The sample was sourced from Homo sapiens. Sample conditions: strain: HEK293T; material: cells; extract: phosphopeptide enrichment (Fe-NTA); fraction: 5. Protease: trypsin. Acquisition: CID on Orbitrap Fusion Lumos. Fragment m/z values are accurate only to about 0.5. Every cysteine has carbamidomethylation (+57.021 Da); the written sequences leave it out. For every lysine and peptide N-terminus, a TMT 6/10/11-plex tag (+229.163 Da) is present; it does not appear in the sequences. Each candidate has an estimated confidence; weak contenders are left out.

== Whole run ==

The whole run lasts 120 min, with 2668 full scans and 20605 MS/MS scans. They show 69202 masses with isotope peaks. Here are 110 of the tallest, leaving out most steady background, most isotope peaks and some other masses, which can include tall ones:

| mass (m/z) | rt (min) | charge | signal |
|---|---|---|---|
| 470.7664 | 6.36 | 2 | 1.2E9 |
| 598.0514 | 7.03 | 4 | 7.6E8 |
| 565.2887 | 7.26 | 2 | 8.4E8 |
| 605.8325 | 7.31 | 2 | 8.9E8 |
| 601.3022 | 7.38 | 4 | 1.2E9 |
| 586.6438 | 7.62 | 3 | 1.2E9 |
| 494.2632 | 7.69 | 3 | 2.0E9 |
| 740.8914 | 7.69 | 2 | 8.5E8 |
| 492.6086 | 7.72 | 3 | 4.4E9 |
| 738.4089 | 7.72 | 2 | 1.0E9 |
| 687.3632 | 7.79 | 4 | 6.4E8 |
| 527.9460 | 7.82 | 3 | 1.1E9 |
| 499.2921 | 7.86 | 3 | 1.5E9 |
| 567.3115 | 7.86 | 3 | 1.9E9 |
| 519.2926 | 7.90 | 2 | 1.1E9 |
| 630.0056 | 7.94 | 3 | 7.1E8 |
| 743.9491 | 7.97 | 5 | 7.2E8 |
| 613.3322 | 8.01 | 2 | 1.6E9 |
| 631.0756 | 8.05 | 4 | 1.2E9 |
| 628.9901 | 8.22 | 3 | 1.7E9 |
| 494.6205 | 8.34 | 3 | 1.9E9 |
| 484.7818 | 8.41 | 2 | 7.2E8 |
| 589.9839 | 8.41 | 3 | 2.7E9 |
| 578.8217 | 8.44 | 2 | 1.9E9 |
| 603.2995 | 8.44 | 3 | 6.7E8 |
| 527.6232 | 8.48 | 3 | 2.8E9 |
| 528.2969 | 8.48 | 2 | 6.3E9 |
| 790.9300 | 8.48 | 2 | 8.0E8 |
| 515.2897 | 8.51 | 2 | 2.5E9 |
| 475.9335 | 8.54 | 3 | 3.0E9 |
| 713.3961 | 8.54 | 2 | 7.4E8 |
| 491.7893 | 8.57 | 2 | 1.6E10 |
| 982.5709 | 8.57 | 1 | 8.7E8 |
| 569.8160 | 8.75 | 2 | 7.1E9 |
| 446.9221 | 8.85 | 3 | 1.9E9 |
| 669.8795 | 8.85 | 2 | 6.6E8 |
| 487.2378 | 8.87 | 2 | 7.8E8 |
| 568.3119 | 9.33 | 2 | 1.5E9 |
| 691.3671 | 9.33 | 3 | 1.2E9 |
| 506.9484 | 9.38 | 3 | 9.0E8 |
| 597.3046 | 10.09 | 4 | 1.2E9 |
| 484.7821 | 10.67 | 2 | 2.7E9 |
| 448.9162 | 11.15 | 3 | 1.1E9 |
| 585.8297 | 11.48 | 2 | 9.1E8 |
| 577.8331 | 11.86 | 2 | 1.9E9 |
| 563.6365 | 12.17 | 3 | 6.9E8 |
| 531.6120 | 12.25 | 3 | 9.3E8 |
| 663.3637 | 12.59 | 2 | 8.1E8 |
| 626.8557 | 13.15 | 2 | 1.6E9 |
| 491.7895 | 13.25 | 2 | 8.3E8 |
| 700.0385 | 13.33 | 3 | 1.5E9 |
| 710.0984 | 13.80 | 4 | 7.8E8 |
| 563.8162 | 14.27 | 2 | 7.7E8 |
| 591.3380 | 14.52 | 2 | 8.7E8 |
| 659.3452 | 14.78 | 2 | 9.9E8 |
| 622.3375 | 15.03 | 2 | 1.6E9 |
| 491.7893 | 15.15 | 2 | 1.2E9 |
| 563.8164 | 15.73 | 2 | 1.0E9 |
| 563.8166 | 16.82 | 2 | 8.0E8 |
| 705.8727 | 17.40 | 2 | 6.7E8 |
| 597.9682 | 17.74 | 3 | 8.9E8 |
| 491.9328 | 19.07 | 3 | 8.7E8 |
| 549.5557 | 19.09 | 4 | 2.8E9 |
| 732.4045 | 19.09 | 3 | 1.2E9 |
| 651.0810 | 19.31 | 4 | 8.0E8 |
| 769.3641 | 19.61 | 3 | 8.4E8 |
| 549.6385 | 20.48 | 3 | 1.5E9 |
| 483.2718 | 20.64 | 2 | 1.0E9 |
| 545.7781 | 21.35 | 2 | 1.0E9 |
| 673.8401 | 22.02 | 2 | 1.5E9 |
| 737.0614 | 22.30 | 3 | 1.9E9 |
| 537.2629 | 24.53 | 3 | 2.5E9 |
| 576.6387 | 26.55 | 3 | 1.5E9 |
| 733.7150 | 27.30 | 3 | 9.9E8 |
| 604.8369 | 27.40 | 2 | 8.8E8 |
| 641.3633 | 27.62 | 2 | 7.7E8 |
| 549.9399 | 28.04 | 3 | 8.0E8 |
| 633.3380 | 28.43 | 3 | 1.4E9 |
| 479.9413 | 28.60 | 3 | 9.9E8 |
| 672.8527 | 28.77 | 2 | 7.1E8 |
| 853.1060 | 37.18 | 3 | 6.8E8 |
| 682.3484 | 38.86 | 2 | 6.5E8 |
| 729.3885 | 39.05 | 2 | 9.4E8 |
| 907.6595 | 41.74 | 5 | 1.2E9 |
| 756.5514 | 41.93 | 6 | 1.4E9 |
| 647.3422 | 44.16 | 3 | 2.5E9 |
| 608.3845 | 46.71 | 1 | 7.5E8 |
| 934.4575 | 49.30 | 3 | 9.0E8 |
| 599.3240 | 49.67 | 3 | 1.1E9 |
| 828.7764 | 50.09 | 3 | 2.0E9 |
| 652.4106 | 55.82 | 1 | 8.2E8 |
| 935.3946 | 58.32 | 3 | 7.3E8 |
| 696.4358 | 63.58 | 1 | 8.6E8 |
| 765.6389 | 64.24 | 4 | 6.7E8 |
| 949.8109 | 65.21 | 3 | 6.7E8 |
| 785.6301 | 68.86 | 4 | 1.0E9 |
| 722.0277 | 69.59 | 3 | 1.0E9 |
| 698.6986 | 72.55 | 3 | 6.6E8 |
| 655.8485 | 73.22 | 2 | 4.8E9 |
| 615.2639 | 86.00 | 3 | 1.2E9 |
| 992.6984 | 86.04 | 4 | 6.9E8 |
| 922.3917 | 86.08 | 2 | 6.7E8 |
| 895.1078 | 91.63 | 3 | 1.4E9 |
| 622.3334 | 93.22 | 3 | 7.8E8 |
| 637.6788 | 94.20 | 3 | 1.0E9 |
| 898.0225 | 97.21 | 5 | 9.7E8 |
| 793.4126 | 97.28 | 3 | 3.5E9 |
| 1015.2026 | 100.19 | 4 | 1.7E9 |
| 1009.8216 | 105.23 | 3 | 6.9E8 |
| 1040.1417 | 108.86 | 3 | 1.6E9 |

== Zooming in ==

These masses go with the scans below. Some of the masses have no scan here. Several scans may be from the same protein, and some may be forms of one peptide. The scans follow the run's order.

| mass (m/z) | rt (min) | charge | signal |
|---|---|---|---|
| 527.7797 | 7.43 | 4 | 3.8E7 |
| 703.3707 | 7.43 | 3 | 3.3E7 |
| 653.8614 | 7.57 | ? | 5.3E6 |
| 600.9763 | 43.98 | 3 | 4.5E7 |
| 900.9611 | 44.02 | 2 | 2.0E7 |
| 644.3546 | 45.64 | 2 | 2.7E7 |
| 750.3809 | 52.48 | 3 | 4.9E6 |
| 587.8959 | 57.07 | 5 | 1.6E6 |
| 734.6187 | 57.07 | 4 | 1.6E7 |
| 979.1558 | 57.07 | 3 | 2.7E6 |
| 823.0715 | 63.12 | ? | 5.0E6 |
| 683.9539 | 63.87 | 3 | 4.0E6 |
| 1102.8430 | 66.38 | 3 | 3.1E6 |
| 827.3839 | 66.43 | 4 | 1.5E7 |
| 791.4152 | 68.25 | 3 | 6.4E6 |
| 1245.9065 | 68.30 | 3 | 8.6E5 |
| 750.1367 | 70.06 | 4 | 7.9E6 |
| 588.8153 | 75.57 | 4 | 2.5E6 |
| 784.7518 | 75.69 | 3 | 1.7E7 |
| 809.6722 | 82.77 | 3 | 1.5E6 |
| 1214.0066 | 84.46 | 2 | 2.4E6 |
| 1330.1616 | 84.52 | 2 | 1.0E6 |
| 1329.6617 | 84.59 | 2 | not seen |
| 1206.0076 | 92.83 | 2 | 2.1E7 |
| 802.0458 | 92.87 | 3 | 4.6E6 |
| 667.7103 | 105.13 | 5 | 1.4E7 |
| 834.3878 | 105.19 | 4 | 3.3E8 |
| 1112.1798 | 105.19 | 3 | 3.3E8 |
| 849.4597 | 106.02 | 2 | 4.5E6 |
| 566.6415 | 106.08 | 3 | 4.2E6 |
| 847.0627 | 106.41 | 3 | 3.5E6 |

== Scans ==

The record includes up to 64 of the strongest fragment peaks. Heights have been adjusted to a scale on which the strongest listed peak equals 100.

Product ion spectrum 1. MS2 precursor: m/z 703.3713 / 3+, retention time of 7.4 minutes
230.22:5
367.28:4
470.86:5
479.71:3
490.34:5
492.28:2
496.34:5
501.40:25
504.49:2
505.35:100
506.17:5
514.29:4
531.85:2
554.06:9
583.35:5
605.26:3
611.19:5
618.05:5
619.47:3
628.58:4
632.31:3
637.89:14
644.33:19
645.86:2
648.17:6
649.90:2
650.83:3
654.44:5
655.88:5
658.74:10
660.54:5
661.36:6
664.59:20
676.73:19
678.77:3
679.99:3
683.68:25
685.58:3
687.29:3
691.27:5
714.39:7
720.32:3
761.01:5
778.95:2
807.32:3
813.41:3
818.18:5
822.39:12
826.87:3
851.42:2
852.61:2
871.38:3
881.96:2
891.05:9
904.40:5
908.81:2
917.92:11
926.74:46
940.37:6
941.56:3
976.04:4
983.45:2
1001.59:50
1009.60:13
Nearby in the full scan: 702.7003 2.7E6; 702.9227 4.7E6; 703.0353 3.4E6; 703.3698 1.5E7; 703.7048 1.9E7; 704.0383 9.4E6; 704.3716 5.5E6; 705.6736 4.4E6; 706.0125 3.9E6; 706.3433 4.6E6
What each peak is:
  490.34 y2
  619.47 y3
  720.32 y4
  807.32 y5
  904.40 y6
  1001.59 y7
  501.40 y7²⁺
  367.28 b1
  583.35 b3
  778.95 y10-H3PO4²⁺
  822.39 y11-H3PO4²⁺
  1009.60 b5-H3PO4
  505.35 b5-H3PO4²⁺
  554.06 b6-H3PO4²⁺
  645.86 b8-H3PO4²⁺
  761.01 b10-H3PO4²⁺
  818.18 b11-H3PO4²⁺
Sequences that fit:
1. HSEKS(ph)PPSTENK	very strong
Protein: UPF0547 protein C16orf87 (C16orf87, Q6PH81)

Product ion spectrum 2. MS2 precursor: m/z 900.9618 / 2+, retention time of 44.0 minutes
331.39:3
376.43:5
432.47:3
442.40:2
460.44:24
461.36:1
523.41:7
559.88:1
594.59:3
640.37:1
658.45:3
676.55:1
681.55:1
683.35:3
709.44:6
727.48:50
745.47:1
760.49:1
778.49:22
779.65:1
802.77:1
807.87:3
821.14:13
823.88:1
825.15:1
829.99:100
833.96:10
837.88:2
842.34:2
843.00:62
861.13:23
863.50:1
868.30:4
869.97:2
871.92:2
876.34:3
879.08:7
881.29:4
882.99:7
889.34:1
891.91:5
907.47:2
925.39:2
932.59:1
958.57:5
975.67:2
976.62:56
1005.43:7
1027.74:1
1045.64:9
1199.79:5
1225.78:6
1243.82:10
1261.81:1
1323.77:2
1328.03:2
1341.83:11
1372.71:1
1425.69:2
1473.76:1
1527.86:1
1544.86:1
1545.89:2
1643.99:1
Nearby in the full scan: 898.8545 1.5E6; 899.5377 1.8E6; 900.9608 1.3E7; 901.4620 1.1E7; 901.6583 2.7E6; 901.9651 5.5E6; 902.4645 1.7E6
What each peak is:
  376.43 y1
  523.41 y2
  594.59 y3
  778.49 y5
  976.62 y7
  1341.83 y10
  331.39 b1
  460.44 b2
  658.45 b4
  1425.69 b11
  958.57 y7-H2O
  1045.64 y8-H3PO4
  1243.82 y10-H3PO4
  1372.71 y11-H3PO4
  727.48 b5-H3PO4
  925.39 b7-H3PO4
  1005.43 b7-H2O
  432.47 a2
  891.91 precursor-H2O²⁺
  461.36 b2 M+1
  779.65 y5 M+1
Sequences that fit:
1. TEPTS(ph)PTPSAFK	strong
Protein: Proline and serine-rich protein 1 (PROSER1, Q86XN7)

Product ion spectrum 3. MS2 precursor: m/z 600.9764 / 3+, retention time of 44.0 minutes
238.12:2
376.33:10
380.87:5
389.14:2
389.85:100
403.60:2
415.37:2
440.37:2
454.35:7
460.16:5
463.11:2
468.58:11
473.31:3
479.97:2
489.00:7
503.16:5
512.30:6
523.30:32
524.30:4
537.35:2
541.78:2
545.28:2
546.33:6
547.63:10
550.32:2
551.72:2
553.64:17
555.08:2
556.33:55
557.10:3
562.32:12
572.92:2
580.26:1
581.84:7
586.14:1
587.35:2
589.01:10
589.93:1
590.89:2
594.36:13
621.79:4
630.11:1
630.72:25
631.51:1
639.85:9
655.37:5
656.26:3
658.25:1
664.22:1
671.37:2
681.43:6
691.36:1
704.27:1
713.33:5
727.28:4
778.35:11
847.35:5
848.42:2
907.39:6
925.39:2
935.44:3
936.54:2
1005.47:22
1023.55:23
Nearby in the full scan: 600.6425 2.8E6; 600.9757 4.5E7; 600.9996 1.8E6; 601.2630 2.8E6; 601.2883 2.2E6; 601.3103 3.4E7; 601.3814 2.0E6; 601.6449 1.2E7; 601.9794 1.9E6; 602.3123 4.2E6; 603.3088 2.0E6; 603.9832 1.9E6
The same neutral mass as scan 2, in a different charge state and at about the same time. The peaks in common include scan 2's b2, y1, y2, y3 and y5.
What each peak is:
  376.33 y1
  523.30 y2
  594.36 y3
  681.43 y4
  778.35 y5
  389.85 y5²⁺
  489.00 y7²⁺
  671.37 y10²⁺
  460.16 b2
  1023.55 b7
  639.85 b10²⁺
  713.33 b11²⁺
  925.39 b7-H3PO4
  1005.47 b7-H2O
  630.72 b10-H2O²⁺
  524.30 y2 M+1
Sequences that fit:
1. TEPTS(ph)PTPSAFK	strong
Protein: Proline and serine-rich protein 1 (PROSER1, Q86XN7)

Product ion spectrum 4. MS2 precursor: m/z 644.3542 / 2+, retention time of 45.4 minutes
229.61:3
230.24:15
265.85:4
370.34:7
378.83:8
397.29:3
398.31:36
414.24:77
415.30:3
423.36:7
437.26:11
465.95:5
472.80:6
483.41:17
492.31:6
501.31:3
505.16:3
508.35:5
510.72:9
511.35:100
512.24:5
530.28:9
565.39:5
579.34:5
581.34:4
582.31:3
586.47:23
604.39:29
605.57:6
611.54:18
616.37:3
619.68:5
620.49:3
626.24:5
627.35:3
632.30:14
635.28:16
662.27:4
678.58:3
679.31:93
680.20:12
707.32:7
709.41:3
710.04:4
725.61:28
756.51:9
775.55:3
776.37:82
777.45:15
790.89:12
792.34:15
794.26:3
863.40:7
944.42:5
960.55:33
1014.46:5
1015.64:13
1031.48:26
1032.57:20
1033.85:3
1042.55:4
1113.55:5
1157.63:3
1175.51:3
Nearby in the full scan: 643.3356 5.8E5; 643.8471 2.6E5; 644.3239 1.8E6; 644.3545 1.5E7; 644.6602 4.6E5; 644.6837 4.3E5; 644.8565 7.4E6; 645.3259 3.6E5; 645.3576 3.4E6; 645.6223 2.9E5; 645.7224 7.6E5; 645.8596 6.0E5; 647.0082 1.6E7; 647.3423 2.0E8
What each peak is:
  414.24 y4
  581.34 y5
  398.31 b2
  511.35 b3
  707.32 b5
  1042.55 b8
  1113.55 b9
  662.27 y6-H2O
  679.31 y7-H3PO4
  792.34 y8-H3PO4
  863.40 y9-H3PO4
  944.42 y9-NH3
  776.37 b6-H3PO4
  1015.64 b9-H3PO4
  370.34 a2
  483.41 a3 or y5-H3PO4
  635.28 precursor-H2O²⁺
  415.30 y4 M+1
  512.24 b3 M+1
  680.20 y7-H3PO4 M+1
Sequences that fit:
1. PALPVS(ph)PAAR	very strong
Protein: Kanadaptin (SLC4A1AP, Q9BWU0)

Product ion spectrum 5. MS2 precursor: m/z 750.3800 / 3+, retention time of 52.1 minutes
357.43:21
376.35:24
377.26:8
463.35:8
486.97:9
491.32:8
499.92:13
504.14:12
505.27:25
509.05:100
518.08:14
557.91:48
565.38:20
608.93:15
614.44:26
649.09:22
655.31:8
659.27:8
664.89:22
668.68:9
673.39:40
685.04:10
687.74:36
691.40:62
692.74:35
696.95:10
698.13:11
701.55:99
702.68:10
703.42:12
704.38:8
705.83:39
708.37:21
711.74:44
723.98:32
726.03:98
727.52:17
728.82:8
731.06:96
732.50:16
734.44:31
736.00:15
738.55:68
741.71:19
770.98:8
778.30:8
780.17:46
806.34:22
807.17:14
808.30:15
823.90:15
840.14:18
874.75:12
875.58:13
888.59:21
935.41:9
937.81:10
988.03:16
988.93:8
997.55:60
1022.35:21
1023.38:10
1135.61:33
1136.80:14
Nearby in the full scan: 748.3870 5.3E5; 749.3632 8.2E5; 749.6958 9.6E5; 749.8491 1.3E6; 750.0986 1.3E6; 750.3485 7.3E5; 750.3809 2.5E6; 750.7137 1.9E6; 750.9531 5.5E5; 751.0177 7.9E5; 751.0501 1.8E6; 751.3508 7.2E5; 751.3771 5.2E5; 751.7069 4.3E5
What each peak is:
  376.35 y1
  505.27 y2
  691.40 y3
  806.34 y4
  935.41 y5
  1022.35 y6
  1135.61 y7
  557.91 b6²⁺
  614.44 b7²⁺
  780.17 b10²⁺
  937.81 b12²⁺
  357.43 b3-H3PO4²⁺
  509.05 b6-H3PO4²⁺
  565.38 b7-H3PO4²⁺
  608.93 b8-H3PO4²⁺
  731.06 b10-H3PO4²⁺
  770.98 b10-H2O²⁺
  823.90 b11-H3PO4²⁺
  888.59 b12-H3PO4²⁺
  377.26 y1 M+1
  807.17 y4 M+1
  1023.38 y6 M+1
  1136.80 y7 M+1
Sequences that fit:
1. KGS(ph)STDISEDWEK	strong
2. KGSS(ph)TDISEDWEK	very weak
These differ only in where the modification sits.
Protein: BSD domain-containing protein 1 (BSDC1, Q9NW68)

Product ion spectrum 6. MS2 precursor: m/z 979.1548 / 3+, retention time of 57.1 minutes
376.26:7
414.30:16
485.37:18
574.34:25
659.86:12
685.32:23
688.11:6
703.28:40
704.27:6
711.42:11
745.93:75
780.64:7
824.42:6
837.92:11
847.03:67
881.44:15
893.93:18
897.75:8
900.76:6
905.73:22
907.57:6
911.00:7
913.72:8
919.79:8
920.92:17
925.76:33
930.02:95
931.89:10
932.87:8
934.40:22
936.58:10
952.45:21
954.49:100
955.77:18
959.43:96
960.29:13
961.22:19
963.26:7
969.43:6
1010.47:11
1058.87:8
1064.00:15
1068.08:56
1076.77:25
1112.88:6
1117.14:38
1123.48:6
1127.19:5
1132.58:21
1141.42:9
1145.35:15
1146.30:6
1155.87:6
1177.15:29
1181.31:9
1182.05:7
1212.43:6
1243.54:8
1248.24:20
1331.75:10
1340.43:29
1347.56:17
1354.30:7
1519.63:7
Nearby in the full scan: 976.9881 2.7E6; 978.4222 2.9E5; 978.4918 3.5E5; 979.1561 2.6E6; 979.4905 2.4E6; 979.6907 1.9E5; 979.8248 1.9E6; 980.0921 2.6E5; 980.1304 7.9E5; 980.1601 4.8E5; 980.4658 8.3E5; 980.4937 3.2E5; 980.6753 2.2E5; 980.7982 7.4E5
What each peak is:
  376.26 y1
  574.34 y3
  703.28 y4
  1243.54 y8
  1112.88 y15²⁺
  414.30 b2
  485.37 b3
  711.42 b5
  824.42 b6
  659.86 b8²⁺
  745.93 b10²⁺
  847.03 b12²⁺
  1117.14 b16²⁺
  685.32 y4-H2O
  1145.35 y8-H3PO4
  1340.43 y9-H2O
  1347.56 y10-H3PO4
  1519.63 y12-H3PO4
  1064.00 y15-H3PO4²⁺
  1177.15 y17-H3PO4²⁺
  1212.43 y18-H3PO4²⁺
  1248.24 y19-H3PO4²⁺
  837.92 b12-H2O²⁺
  881.44 b13-H3PO4²⁺
  1010.47 b15-H3PO4²⁺
  1068.08 b16-H3PO4²⁺
  1132.58 b17-H3PO4²⁺
  1181.31 b18-H3PO4²⁺ or b17²⁺
  704.27 y4 M+1
  1146.30 y8-H3PO4 M+1
Sequences that fit:
1. IAAPELHKGDSDS(ph)EEDEPTK	very strong
Protein: Proline-rich protein PRCC (PRCC, Q92733)

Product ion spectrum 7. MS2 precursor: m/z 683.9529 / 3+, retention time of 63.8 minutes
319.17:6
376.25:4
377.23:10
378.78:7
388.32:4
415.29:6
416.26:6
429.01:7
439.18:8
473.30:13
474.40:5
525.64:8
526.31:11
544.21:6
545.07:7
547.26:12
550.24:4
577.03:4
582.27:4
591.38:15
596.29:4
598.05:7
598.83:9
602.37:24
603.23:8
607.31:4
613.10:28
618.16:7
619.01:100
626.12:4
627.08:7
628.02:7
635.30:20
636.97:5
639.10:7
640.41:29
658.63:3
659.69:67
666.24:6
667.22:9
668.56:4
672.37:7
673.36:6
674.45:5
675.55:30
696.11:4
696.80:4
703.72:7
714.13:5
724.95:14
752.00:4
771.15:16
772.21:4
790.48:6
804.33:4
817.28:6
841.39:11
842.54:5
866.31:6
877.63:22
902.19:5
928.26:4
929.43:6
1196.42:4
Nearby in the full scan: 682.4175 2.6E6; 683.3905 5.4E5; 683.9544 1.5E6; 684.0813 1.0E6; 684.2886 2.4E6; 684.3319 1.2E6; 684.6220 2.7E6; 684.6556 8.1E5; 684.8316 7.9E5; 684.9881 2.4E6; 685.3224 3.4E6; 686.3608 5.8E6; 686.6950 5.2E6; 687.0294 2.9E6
What each peak is:
  319.17 y3
  547.26 y5
  771.15 y7
  724.95 y13²⁺
  377.23 b1
  602.37 b3
  640.41 b9²⁺
  866.31 b13²⁺
  804.33 y8-H3PO4
  550.24 y10-H3PO4²⁺
  1196.42 y11-H3PO4
  598.83 y11-H3PO4²⁺
  525.64 b8-H3PO4²⁺
  591.38 b9-H3PO4²⁺
  659.69 b10-H2O²⁺
  752.00 b12-H3PO4²⁺
  603.23 b3 M+1
  772.21 y7 M+1
Sequences that fit:
1. FPQGPPS(ph)QMGS(ph)PMGSR	very strong
Protein: Paraspeckle component 1 (PSPC1, Q8WXF1)

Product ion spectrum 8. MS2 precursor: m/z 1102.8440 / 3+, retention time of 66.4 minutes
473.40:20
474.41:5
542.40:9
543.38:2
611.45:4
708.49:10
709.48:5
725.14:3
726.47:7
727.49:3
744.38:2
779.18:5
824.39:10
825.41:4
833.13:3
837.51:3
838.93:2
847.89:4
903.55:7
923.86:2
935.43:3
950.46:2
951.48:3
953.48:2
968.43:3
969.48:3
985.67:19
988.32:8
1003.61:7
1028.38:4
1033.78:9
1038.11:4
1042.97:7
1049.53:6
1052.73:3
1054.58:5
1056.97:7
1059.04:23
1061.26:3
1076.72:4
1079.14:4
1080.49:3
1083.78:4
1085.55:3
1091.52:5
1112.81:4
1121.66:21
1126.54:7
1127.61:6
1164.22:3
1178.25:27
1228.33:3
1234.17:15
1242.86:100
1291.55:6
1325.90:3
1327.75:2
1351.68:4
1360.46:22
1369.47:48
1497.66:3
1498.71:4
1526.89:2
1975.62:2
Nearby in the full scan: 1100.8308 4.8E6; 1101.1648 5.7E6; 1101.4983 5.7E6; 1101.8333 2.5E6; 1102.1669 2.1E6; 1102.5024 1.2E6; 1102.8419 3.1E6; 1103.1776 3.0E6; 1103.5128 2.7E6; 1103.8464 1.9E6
What each peak is:
  473.40 y2
  824.39 y5
  953.48 y6
  1327.75 y21²⁺
  1126.54 b9
  1497.66 b12
  542.40 y3-H3PO4
  726.47 y5-H3PO4
  935.43 y6-H2O
  968.43 y7-H3PO4
  1049.53 y7-NH3
  985.67 y15-H3PO4²⁺
  1351.68 b11-NH3
  474.41 y2 M+1
  543.38 y3-H3PO4 M+1
  825.41 y5 M+1
Sequences that fit:
1. TAHNSEAADLEESFNEHELEPSS(ph)PK	strong
2. TAHNSEAADLEESFNEHELEPS(ph)SPK	very weak
These differ only in where the modification sits.
Protein: a variant or close relative of PHD finger protein 6 (PHF6, Q8IWS0)

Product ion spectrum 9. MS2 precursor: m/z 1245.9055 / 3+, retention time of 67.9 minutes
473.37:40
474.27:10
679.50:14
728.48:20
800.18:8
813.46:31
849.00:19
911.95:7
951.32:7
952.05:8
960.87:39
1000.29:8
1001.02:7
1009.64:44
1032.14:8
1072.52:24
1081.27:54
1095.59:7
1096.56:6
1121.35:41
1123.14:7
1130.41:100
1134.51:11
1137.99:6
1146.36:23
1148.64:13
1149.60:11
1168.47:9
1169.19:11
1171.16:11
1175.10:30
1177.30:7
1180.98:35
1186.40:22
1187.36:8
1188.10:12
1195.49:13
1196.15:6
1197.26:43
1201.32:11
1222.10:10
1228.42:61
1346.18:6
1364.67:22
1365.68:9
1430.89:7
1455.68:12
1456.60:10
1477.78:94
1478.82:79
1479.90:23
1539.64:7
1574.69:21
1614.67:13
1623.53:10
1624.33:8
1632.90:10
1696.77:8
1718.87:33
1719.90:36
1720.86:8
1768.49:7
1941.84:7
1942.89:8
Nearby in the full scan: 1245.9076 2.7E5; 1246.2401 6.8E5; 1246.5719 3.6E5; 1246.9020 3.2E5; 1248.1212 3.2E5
What each peak is:
  473.37 y2
  813.46 y6
  1134.51 y9
  1455.68 y12
  1696.77 y15
  849.00 y15²⁺
  960.87 y17²⁺
  1009.64 y18²⁺
  1130.41 y21²⁺
  1186.40 y22²⁺
  1364.67 b11
  1477.78 b12
  1574.69 b13
  1718.87 b15
  679.50 y12-H3PO4²⁺
  911.95 y17-H3PO4²⁺
  952.05 y17-H2O²⁺
  1072.52 y20-H2O²⁺
  1137.99 y22-H3PO4²⁺
  1941.84 b18-H3PO4
  1169.19 b23-H3PO4²⁺
  728.48 y12²⁺ or b5-H2O
  1081.27 y20²⁺ or y21-H3PO4²⁺
  474.27 y2 M+1
  1365.68 b11 M+1
  1456.60 y12 M+1
  1478.82 b12 M+1
  1719.90 b15 M+1
  1942.89 b18-H3PO4 M+1
Sequences that fit:
1. TNLTSQSSTTNLPGSPGS(ph)PGSPGS(ph)PGS(ph)PGSVPK	moderate
2. TNLTSQSSTTNLPGSPGS(ph)PGS(ph)PGSPGS(ph)PGSVPK	very weak
These differ only in where the modification sits.
Protein: Serine/threonine-protein phosphatase 4 regulatory subunit 3A (PPP4R3A, Q6IN85), if the peptide is right

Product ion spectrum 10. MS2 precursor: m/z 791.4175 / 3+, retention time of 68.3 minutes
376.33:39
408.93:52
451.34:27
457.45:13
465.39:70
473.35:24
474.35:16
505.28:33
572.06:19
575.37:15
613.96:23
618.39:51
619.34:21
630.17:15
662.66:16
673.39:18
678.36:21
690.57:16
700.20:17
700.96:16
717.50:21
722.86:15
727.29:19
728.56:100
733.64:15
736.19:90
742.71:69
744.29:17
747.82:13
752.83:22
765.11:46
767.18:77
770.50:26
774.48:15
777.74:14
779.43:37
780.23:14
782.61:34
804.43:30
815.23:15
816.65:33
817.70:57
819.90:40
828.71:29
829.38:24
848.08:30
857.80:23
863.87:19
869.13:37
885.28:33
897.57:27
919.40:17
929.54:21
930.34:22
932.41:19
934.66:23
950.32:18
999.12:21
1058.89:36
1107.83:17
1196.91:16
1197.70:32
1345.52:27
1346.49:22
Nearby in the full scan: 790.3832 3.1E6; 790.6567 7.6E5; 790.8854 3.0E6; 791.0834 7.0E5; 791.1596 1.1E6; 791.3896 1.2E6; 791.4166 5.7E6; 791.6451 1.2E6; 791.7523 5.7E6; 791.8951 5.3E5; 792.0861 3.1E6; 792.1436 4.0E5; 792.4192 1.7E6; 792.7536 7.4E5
What each peak is:
  376.33 y1
  505.28 y2
  618.39 y3
  717.50 y4
  804.43 y5
  919.40 y6
  673.39 y10²⁺
  662.66 b7²⁺
  727.29 b8²⁺
  934.66 b12²⁺
  999.12 b13²⁺
  408.93 b3-H3PO4²⁺
  929.54 b4-H3PO4
  465.39 b4-H3PO4²⁺
  613.96 b7-H3PO4²⁺
  678.36 b8-H3PO4²⁺
  736.19 b9-H3PO4²⁺
  779.43 b10-H3PO4²⁺
  829.38 b11-H3PO4²⁺
  619.34 y3 M+1
Sequences that fit:
1. KCS(ph)LPAEEDSVLEK	very strong
Protein: Microtubule-associated protein 4 (MAP4, P27816)

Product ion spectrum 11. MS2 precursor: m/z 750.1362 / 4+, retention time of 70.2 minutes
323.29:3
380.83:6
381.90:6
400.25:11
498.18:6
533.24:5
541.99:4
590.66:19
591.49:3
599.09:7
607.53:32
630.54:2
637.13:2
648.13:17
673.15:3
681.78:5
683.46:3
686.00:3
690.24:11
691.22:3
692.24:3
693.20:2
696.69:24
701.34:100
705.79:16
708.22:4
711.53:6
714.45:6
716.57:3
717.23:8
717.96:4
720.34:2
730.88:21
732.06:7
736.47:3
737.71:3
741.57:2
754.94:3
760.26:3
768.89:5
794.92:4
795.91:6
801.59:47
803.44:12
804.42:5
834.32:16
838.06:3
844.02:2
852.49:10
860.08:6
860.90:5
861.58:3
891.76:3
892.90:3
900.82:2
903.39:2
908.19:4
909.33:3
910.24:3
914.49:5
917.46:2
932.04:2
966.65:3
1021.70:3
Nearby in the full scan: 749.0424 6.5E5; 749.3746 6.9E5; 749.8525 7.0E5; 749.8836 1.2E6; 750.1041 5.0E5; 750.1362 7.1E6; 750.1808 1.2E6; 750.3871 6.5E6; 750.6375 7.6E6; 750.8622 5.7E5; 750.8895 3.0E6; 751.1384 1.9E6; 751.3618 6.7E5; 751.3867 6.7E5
What each peak is:
  607.53 y8²⁺
  852.49 y12²⁺
  834.32 y17³⁺
  498.18 b2
  708.22 b4
  590.66 b6²⁺
  648.13 b7²⁺
  696.69 b8²⁺
  803.44 y12-H3PO4²⁺
  400.25 b2-H3PO4
  690.24 b4-H2O
  541.99 b6-H3PO4²⁺
  730.88 b9-H3PO4²⁺
  801.59 y17-H3PO4³⁺ or y16³⁺
  691.22 b4-H2O M+1
Sequences that fit:
1. TS(ph)PLKDNPS(ph)PEPQLDDIKR	strong
2. T(ph)SPLKDNPS(ph)PEPQLDDIKR	very weak
These differ only in where the modification sits.
Protein: ELL-associated factor 1 (EAF1, Q96JC9)

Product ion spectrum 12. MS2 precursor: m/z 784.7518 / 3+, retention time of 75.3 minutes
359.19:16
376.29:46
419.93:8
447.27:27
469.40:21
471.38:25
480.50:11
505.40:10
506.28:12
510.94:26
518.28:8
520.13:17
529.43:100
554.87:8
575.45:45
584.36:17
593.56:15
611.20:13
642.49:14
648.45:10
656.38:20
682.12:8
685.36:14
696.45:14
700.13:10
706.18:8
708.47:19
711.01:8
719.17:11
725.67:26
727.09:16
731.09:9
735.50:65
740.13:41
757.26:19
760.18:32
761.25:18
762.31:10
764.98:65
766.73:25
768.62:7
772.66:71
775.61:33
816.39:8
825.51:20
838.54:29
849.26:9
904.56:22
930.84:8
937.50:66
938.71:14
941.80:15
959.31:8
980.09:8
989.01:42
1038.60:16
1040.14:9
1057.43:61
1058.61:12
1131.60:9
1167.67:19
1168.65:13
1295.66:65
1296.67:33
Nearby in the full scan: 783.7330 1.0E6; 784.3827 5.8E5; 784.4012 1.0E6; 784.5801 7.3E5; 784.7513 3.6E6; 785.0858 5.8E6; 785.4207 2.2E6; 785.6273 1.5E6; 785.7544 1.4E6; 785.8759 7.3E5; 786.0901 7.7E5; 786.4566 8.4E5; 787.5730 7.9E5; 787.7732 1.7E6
What each peak is:
  376.29 y1
  447.27 y2
  518.28 y3
  685.36 y4
  1057.43 y8
  529.43 y8²⁺
  593.56 y9²⁺
  708.47 y11²⁺
  642.49 b4
  838.54 b6
  419.93 b6²⁺
  937.50 b7
  1038.60 b8
  1167.67 b9
  1295.66 b10
  648.45 b10²⁺
  740.13 b12²⁺
  989.01 b17²⁺
  359.19 y1-NH3
  575.45 b9-H2O²⁺
  825.51 b14-H2O²⁺
  980.09 b17-H2O²⁺
  584.36 b9²⁺ or y9-H2O²⁺
  904.56 b16-H3PO4²⁺ or y15-H2O²⁺
  1058.61 y8 M+1
  1168.65 b9 M+1
  1296.67 b10 M+1
Sequences that fit:
1. VVVDPVVTEQPSTSS(ph)AAK	moderate
2. VVVDPVVTEQPSTS(ph)SAAK	very weak
These differ only in where the modification sits.
Protein: PH-interacting protein (PHIP, Q8WWQ0)

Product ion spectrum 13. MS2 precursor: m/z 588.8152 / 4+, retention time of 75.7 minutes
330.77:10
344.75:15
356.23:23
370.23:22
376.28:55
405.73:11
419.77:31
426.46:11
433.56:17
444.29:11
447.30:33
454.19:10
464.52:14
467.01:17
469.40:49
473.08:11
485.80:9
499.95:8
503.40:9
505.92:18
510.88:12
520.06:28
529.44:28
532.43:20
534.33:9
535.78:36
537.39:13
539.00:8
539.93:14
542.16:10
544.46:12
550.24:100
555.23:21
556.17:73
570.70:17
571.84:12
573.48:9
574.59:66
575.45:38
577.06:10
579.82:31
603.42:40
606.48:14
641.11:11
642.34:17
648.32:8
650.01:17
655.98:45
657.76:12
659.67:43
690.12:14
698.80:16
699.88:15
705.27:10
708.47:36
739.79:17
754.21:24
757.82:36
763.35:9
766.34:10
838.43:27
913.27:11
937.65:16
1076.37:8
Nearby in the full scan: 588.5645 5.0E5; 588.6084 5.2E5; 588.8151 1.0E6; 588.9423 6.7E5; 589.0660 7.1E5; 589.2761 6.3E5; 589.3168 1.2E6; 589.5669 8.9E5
What each peak is:
  376.28 y1
  447.30 y2
  529.44 y8²⁺
  657.76 y10²⁺
  708.47 y11²⁺
  757.82 y12²⁺
  642.34 b4
  838.43 b6
  937.65 b7
  648.32 b10²⁺
  544.46 y9-H3PO4²⁺
Sequences that fit:
1. VVVDPVVTEQPSTSS(ph)AAK	weak
2. VVVDPVVTEQPSTS(ph)SAAK	very weak
3. VVVDPVVTEQPS(ph)TSSAAK	very weak
4. VVVDPVVTEQPST(ph)SSAAK	very weak
These differ only in where the modification sits.
Protein: PH-interacting protein (PHIP, Q8WWQ0)

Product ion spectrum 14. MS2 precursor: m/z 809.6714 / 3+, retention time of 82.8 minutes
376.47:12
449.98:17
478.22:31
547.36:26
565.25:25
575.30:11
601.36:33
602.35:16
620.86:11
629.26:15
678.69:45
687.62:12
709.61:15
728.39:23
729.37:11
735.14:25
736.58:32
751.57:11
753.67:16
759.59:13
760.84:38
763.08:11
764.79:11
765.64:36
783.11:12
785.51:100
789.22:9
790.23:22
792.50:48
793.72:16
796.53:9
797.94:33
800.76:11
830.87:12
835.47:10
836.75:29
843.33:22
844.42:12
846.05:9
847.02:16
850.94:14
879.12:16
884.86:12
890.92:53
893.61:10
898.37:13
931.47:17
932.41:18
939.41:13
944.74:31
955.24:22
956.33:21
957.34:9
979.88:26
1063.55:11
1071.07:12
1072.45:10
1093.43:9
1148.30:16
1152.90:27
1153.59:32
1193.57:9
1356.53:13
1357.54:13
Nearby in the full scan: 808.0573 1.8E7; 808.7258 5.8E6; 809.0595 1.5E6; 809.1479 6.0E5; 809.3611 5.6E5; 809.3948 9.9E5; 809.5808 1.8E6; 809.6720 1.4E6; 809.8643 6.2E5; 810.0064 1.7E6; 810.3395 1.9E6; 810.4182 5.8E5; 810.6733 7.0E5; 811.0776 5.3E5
What each peak is:
  565.25 y4
  728.39 y5
  843.33 y6
  765.64 y12²⁺
  847.02 y13²⁺
  735.14 b5
  898.37 b6
  955.24 b7
  1356.53 b10
  678.69 b10²⁺
  792.50 b12²⁺
  939.41 y7-NH3
  797.94 y13-H3PO4²⁺
  736.58 y11²⁺ or b11²⁺
  729.37 y5 M+1
  844.42 y6 M+1
  1357.54 b10 M+1
Sequences that fit:
1. SAAEM(ox)YGSS(ph)FDLDYDFQR	weak
2. SAAEM(ox)YGS(ph)SFDLDYDFQR	weak
These differ only in where the modification sits.
Protein: a variant or close relative of Heterogeneous nuclear ribonucleoproteins C1/C2 (HNRNPC, P07910)

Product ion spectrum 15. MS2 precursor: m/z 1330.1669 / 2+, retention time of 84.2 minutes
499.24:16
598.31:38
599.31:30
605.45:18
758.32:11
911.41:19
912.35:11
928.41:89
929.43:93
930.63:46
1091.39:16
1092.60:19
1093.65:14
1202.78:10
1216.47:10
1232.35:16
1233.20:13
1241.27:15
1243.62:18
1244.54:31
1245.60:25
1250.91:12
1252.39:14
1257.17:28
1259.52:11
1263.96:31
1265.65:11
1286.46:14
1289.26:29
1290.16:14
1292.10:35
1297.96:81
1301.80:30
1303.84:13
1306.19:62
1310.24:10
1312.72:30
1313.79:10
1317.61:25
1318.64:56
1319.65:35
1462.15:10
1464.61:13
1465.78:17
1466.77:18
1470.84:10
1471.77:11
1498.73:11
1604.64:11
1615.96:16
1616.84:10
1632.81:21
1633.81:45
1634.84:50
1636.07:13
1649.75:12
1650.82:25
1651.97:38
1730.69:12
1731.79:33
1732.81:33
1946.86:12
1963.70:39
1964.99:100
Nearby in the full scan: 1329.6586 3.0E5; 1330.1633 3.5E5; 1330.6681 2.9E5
What each peak is:
  605.45 y4
  928.41 y7
  1091.39 y8
  1317.61 y10
  1464.61 y11
  1649.75 y13
  1730.69 b13
  499.24 b3-H3PO4
  598.31 b4-H3PO4
  1243.62 b10-H3PO4
  911.41 b7-H3PO4 or y7-NH3
  1632.81 b13-H3PO4 or y13-NH3
Sequences that fit:
1. TVS(ph)VPSEGQFPEYPPEGATK isolated at M+1	moderate
2. T(ph)VSVPSEGQFPEYPPEGATK isolated at M+1	very weak
3. TVSVPS(ph)EGQFPEYPPEGATK isolated at M+1	very weak
These differ only in where the modification sits.
Protein: Isoform 2 of Ras GTPase-activating protein nGAP (RASAL2, Q9UJF2-2)

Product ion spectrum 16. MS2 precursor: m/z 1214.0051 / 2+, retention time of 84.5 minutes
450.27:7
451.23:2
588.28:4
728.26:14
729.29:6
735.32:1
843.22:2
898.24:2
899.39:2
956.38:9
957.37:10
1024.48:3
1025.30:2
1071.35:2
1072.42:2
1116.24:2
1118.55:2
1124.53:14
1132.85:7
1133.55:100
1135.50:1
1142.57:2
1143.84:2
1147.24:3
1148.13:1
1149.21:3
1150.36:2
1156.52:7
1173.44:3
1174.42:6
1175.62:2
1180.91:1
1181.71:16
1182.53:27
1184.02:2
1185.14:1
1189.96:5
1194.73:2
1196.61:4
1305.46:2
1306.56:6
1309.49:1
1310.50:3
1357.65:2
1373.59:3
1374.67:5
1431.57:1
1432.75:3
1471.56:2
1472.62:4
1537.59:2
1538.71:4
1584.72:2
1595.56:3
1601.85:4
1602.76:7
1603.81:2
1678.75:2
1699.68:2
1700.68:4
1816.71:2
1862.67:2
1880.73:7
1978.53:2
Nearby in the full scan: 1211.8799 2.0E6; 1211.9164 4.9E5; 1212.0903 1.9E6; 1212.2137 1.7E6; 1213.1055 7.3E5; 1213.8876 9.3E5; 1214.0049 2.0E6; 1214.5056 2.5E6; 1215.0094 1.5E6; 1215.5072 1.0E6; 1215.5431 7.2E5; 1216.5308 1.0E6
What each peak is:
  450.27 y3
  728.26 y5
  843.22 y6
  956.38 y7
  1071.35 y8
  1472.62 y11
  588.28 b4
  735.32 b5
  1471.56 b11
  1584.72 b12
  1699.68 b13
  1862.67 b14
  1374.67 y11-H3PO4
  1431.57 y12-H3PO4
  1024.48 b8-H3PO4
  1373.59 b11-H3PO4
  1601.85 b13-H3PO4
  451.23 y3 M+1
  729.29 y5 M+1
  1025.30 b8-H3PO4 M+1
Sequences that fit:
1. SAAEM(ox)YGS(ph)SFDLDYDFQR	moderate
2. SAAEM(ox)YGSS(ph)FDLDYDFQR	very weak
These differ only in where the modification sits.
Protein: a variant or close relative of Heterogeneous nuclear ribonucleoproteins C1/C2 (HNRNPC, P07910)

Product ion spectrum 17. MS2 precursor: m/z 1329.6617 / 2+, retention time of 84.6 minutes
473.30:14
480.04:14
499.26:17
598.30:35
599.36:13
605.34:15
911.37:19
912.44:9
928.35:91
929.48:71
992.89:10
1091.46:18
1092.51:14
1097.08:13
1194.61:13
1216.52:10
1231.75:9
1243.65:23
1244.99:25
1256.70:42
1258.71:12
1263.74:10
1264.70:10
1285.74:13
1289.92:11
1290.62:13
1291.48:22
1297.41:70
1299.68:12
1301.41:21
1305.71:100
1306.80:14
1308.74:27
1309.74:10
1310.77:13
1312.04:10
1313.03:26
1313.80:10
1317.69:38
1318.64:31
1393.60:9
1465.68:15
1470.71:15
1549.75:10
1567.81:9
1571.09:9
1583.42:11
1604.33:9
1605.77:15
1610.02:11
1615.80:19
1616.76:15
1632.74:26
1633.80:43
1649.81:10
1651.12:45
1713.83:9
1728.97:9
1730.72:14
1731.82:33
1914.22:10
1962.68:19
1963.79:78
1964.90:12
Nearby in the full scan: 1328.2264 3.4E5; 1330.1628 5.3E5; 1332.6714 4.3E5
What each peak is:
  605.34 y4
  928.35 y7
  1091.46 y8
  1317.69 y10
  1649.81 y13
  1962.68 y16
  1194.61 b9
  1567.81 b12
  1730.72 b13
  499.26 b3-H3PO4
  598.30 b4-H3PO4
  1243.65 b10-H3PO4
  911.37 b7-H3PO4 or y7-NH3
  1632.74 b13-H3PO4 or y13-NH3
  599.36 b4-H3PO4 M+1
  1092.51 y8 M+1
  1318.64 y10 M+1
Sequences that fit:
1. TVS(ph)VPSEGQFPEYPPEGATK	moderate
2. T(ph)VSVPSEGQFPEYPPEGATK	very weak
3. TVSVPS(ph)EGQFPEYPPEGATK	very weak
These differ only in where the modification sits.
Protein: Isoform 2 of Ras GTPase-activating protein nGAP (RASAL2, Q9UJF2-2)

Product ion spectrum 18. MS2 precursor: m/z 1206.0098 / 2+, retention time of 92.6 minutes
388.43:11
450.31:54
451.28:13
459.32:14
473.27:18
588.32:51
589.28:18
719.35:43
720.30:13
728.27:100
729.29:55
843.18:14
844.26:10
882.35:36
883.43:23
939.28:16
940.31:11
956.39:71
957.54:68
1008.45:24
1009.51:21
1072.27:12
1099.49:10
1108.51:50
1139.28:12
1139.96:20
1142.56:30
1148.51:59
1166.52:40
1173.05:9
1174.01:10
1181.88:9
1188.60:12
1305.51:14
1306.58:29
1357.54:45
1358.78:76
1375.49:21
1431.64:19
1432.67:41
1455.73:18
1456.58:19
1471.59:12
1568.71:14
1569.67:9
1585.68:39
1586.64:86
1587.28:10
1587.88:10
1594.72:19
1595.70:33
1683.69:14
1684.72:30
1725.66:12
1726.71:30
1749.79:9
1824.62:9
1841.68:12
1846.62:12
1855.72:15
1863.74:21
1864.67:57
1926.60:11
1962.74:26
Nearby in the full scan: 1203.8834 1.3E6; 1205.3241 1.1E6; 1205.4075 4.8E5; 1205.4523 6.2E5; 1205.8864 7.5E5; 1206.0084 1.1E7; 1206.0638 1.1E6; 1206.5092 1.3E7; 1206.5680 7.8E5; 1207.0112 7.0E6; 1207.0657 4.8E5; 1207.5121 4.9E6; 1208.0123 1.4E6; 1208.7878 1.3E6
What each peak is:
  450.31 y3
  728.27 y5
  956.39 y7
  1305.51 y10
  459.32 b3
  588.32 b4
  719.35 b5
  882.35 b6
  939.28 b7
  1568.71 b12
  1683.69 b13
  1846.62 b14
  1431.64 y12-H3PO4
  1594.72 y13-H3PO4
  1725.66 y14-H3PO4
  1008.45 b8-H3PO4
  1357.54 b11-H3PO4
  1585.68 b13-H3PO4
  1863.74 b15-H3PO4
  451.28 y3 M+1
  589.28 b4 M+1
  720.30 b5 M+1
  729.29 y5 M+1
  883.43 b6 M+1
  940.31 b7 M+1
  1569.67 b12 M+1
Sequences that fit:
1. SAAEMYGS(ph)SFDLDYDFQR	moderate
2. SAAEMYGSS(ph)FDLDYDFQR	very weak
These differ only in where the modification sits.
Protein: a variant or close relative of Heterogeneous nuclear ribonucleoproteins C1/C2 (HNRNPC, P07910)

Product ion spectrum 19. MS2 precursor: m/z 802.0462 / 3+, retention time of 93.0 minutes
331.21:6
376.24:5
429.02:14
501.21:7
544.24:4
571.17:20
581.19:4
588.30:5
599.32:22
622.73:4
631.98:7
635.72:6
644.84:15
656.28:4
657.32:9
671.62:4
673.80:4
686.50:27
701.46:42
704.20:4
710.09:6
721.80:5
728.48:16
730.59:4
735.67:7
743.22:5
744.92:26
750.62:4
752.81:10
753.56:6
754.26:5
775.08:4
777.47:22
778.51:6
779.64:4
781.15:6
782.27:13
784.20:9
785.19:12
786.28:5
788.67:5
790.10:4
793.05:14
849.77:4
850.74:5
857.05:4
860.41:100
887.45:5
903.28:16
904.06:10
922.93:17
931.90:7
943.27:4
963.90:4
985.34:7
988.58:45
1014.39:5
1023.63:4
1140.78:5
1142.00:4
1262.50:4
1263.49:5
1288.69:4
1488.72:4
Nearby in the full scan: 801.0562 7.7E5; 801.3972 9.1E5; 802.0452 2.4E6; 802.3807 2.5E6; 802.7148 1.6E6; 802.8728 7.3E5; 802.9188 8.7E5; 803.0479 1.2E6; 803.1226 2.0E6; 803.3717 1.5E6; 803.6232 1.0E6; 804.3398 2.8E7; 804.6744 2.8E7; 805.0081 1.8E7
What each peak is:
  429.02 y3
  599.32 y5
  686.50 y6
  985.34 y9
  544.24 b3
  657.32 b4
  728.48 b5
  785.19 b6
  1288.69 b11
  644.84 b11²⁺
  860.41 b15²⁺
  903.28 b16²⁺
  931.90 b17²⁺
  988.58 b18²⁺
  331.21 y3-H3PO4
  501.21 y5-H3PO4
  581.19 y5-H2O
  588.30 y6-H3PO4
  887.45 y9-H3PO4
  744.92 b13-H2O²⁺
  922.93 b17-H2O²⁺
  701.46 b12-H2O²⁺ or y7-H3PO4
  782.27 y7-NH3 or y14²⁺
  786.28 b6 M+1
Sequences that fit:
1. NSLLAGGDDDTMSVISGISS(ph)R	moderate
2. NSLLAGGDDDTMSVISGIS(ph)SR	very weak
These differ only in where the modification sits.
Protein: Cohesin subunit SA-2 (STAG2, Q8N3U4)

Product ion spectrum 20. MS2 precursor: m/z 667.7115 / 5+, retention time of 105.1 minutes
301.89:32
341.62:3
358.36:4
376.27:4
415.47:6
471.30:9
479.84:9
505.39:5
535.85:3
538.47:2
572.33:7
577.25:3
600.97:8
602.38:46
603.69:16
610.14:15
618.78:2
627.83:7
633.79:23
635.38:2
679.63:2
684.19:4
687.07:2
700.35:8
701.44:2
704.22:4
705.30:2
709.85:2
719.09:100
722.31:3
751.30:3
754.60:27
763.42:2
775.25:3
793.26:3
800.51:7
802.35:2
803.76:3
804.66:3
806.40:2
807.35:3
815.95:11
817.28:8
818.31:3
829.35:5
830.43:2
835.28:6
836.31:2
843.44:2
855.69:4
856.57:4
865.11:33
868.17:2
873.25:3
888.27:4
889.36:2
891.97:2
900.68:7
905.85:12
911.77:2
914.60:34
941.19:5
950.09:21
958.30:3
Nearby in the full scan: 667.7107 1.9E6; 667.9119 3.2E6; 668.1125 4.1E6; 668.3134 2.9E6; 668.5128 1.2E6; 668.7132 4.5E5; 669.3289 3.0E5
What each peak is:
  376.27 y1
  505.39 y2
  602.38 y3
  301.89 y3²⁺
  719.09 y10²⁺
  754.60 y11²⁺
  471.30 b2
  572.33 b3
  700.35 b4
  829.35 b5
  479.84 b6²⁺
  865.11 b12²⁺
  914.60 b13²⁺
  950.09 b14²⁺
  815.95 b12-H3PO4²⁺
  905.85 b13-H2O²⁺ or b13-NH3²⁺
  701.44 b4 M+1
  830.43 b5 M+1
Sequences that fit:
1. QITQEEDDS(ph)DEEVAPENFFSLPEK	very strong
Protein: Proline-rich protein PRCC (PRCC, Q92733)

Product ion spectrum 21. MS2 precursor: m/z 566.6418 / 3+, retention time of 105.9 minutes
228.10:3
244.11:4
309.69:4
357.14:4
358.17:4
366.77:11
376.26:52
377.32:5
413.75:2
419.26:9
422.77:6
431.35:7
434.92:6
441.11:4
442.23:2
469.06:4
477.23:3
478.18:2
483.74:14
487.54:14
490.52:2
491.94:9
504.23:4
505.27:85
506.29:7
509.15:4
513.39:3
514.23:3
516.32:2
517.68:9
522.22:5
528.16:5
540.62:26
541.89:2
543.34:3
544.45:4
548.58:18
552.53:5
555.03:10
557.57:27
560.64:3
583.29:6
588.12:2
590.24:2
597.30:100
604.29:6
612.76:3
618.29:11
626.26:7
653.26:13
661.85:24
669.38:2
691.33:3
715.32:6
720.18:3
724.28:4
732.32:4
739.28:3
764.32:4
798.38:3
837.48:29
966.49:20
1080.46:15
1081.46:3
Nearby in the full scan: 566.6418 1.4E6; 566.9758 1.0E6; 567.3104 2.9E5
What each peak is:
  376.26 y1
  505.27 y2
  618.29 y3
  309.69 y3²⁺
  732.32 y4
  366.77 y4²⁺
  431.35 y5²⁺
  487.54 y6²⁺
  544.45 y7²⁺
  724.28 b4
  837.48 b5
  419.26 b5²⁺
  966.49 b6
  483.74 b6²⁺
  1080.46 b7
  540.62 b7²⁺
  597.30 b8²⁺
  661.85 b9²⁺
  626.26 b4-H3PO4
  434.92 b6-H3PO4²⁺
  491.94 b7-H3PO4²⁺
  548.58 b8-H3PO4²⁺
  583.29 a3
  653.26 b9-H2O²⁺ or b9-NH3²⁺
  377.32 y1 M+1
  506.29 y2 M+1
  1081.46 b7 M+1
Sequences that fit:
1. VDS(ph)LLENLEK	very strong
Protein: Heterogeneous nuclear ribonucleoproteins C1/C2 (HNRNPC, P07910) (or a close relative)

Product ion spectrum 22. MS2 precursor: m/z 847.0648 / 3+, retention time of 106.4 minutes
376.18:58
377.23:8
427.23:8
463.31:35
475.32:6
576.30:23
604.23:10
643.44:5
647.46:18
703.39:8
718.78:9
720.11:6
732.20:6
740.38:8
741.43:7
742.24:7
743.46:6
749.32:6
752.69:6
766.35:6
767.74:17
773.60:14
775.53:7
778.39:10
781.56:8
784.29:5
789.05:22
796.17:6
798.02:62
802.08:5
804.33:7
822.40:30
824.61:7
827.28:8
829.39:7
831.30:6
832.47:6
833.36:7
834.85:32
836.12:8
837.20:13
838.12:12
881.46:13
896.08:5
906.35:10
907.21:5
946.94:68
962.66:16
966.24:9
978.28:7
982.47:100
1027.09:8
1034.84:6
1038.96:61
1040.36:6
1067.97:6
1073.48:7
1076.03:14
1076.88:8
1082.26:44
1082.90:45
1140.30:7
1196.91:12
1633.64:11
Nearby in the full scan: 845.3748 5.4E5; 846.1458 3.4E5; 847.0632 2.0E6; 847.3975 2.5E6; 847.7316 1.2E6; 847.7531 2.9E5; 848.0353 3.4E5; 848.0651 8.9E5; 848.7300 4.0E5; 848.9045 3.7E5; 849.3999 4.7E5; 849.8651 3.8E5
What each peak is:
  376.18 y1
  463.31 y2
  576.30 y3
  647.46 y4
  778.39 y5
  906.35 y6
  966.24 b6
  703.39 b9²⁺
  767.74 b10²⁺
  1633.64 b11
  881.46 b12²⁺
  946.94 b13²⁺
  982.47 b14²⁺
  1038.96 b15²⁺
  1082.90 b16²⁺
  718.78 b10-H3PO4²⁺
  832.47 b12-H3PO4²⁺
  1073.48 b16-H2O²⁺
  377.23 y1 M+1
  907.21 y6 M+1
Sequences that fit:
1. DFDLDMT(ph)EEEVQMALSK	strong
Protein: BSD domain-containing protein 1 (BSDC1, Q9NW68)

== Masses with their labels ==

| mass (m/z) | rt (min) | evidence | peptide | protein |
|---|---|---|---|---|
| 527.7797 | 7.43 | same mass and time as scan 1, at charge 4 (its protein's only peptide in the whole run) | HSEKS(ph)PPSTENK | C16orf87 (rests on one peptide) |
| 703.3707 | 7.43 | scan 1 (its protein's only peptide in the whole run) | HSEKS(ph)PPSTENK | C16orf87 (rests on one peptide) |
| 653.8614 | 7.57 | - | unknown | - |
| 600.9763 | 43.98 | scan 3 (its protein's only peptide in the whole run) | TEPTS(ph)PTPSAFK | PROSER1 (rests on one peptide) |
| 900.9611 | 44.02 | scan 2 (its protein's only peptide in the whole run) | TEPTS(ph)PTPSAFK | PROSER1 (rests on one peptide) |
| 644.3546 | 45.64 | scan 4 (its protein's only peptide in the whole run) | PALPVS(ph)PAAR | SLC4A1AP (rests on one peptide) |
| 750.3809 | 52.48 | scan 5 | KGS(ph)STDISEDWEK (site uncertain) | BSDC1 |
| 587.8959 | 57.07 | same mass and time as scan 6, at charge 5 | IAAPELHKGDSDS(ph)EEDEPTK | PRCC |
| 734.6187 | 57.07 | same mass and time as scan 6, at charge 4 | IAAPELHKGDSDS(ph)EEDEPTK | PRCC |
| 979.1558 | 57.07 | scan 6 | IAAPELHKGDSDS(ph)EEDEPTK | PRCC |
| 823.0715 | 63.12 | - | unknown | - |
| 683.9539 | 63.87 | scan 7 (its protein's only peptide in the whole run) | FPQGPPS(ph)QMGS(ph)PMGSR | PSPC1 (rests on one peptide) |
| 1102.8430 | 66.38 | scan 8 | TAHNSEAADLEESFNEHELEPSS(ph)PK (site uncertain) | a variant or close relative of PHF6 |
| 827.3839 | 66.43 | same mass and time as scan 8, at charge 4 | TAHNSEAADLEESFNEHELEPSS(ph)PK (site uncertain) | a variant or close relative of PHF6 |
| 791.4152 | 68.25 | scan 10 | KCS(ph)LPAEEDSVLEK | MAP4 |
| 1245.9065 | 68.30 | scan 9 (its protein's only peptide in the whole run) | TNLTSQSSTTNLPGSPGS(ph)PGSPGS(ph)PGS(ph)PGSVPK (uncertain) | PPP4R3A, if the peptide is right (rests on one peptide) |
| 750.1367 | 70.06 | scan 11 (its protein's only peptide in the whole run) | TS(ph)PLKDNPS(ph)PEPQLDDIKR (site uncertain) | EAF1 (rests on one peptide) |
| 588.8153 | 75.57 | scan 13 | VVVDPVVTEQPSTSS(ph)AAK (site uncertain) | PHIP |
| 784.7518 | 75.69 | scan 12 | VVVDPVVTEQPSTSS(ph)AAK (site uncertain) | PHIP |
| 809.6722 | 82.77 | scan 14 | SAAEM(ox)YGSS(ph)FDLDYDFQR (site uncertain) | a variant or close relative of HNRNPC |
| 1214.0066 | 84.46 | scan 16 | SAAEM(ox)YGS(ph)SFDLDYDFQR (site uncertain) | a variant or close relative of HNRNPC |
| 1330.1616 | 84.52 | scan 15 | TVS(ph)VPSEGQFPEYPPEGATK isolated at M+1 (site uncertain) | RASAL2 |
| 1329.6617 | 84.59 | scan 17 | TVS(ph)VPSEGQFPEYPPEGATK (site uncertain) | RASAL2 |
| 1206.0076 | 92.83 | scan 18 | SAAEMYGS(ph)SFDLDYDFQR (site uncertain) | a variant or close relative of HNRNPC |
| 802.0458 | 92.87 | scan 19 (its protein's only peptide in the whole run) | NSLLAGGDDDTMSVISGISS(ph)R (site uncertain) | STAG2 (rests on one peptide) |
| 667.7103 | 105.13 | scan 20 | QITQEEDDS(ph)DEEVAPENFFSLPEK | PRCC |
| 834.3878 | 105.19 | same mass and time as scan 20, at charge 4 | QITQEEDDS(ph)DEEVAPENFFSLPEK | PRCC |
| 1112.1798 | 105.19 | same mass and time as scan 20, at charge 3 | QITQEEDDS(ph)DEEVAPENFFSLPEK | PRCC |
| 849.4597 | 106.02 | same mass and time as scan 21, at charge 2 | VDS(ph)LLENLEK | HNRNPC (or a close relative) |
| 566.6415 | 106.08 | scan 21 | VDS(ph)LLENLEK | HNRNPC (or a close relative) |
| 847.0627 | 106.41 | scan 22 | DFDLDMT(ph)EEEVQMALSK | BSDC1 |

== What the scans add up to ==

- Scans 5 and 22: 2 peptides of BSD domain-containing protein 1 (BSDC1, Q9NW68). These scans cover residues 385-414 of its 430 residues.
- Scans 6 and 20: 2 peptides of Proline-rich protein PRCC (PRCC, Q92733). These scans cover residues 147-166 and 259-282 of its 491 residues.
- Scans 14, 16, 18 and 21: 2 peptides of Heterogeneous nuclear ribonucleoproteins C1/C2 (HNRNPC, P07910) or of its close relatives.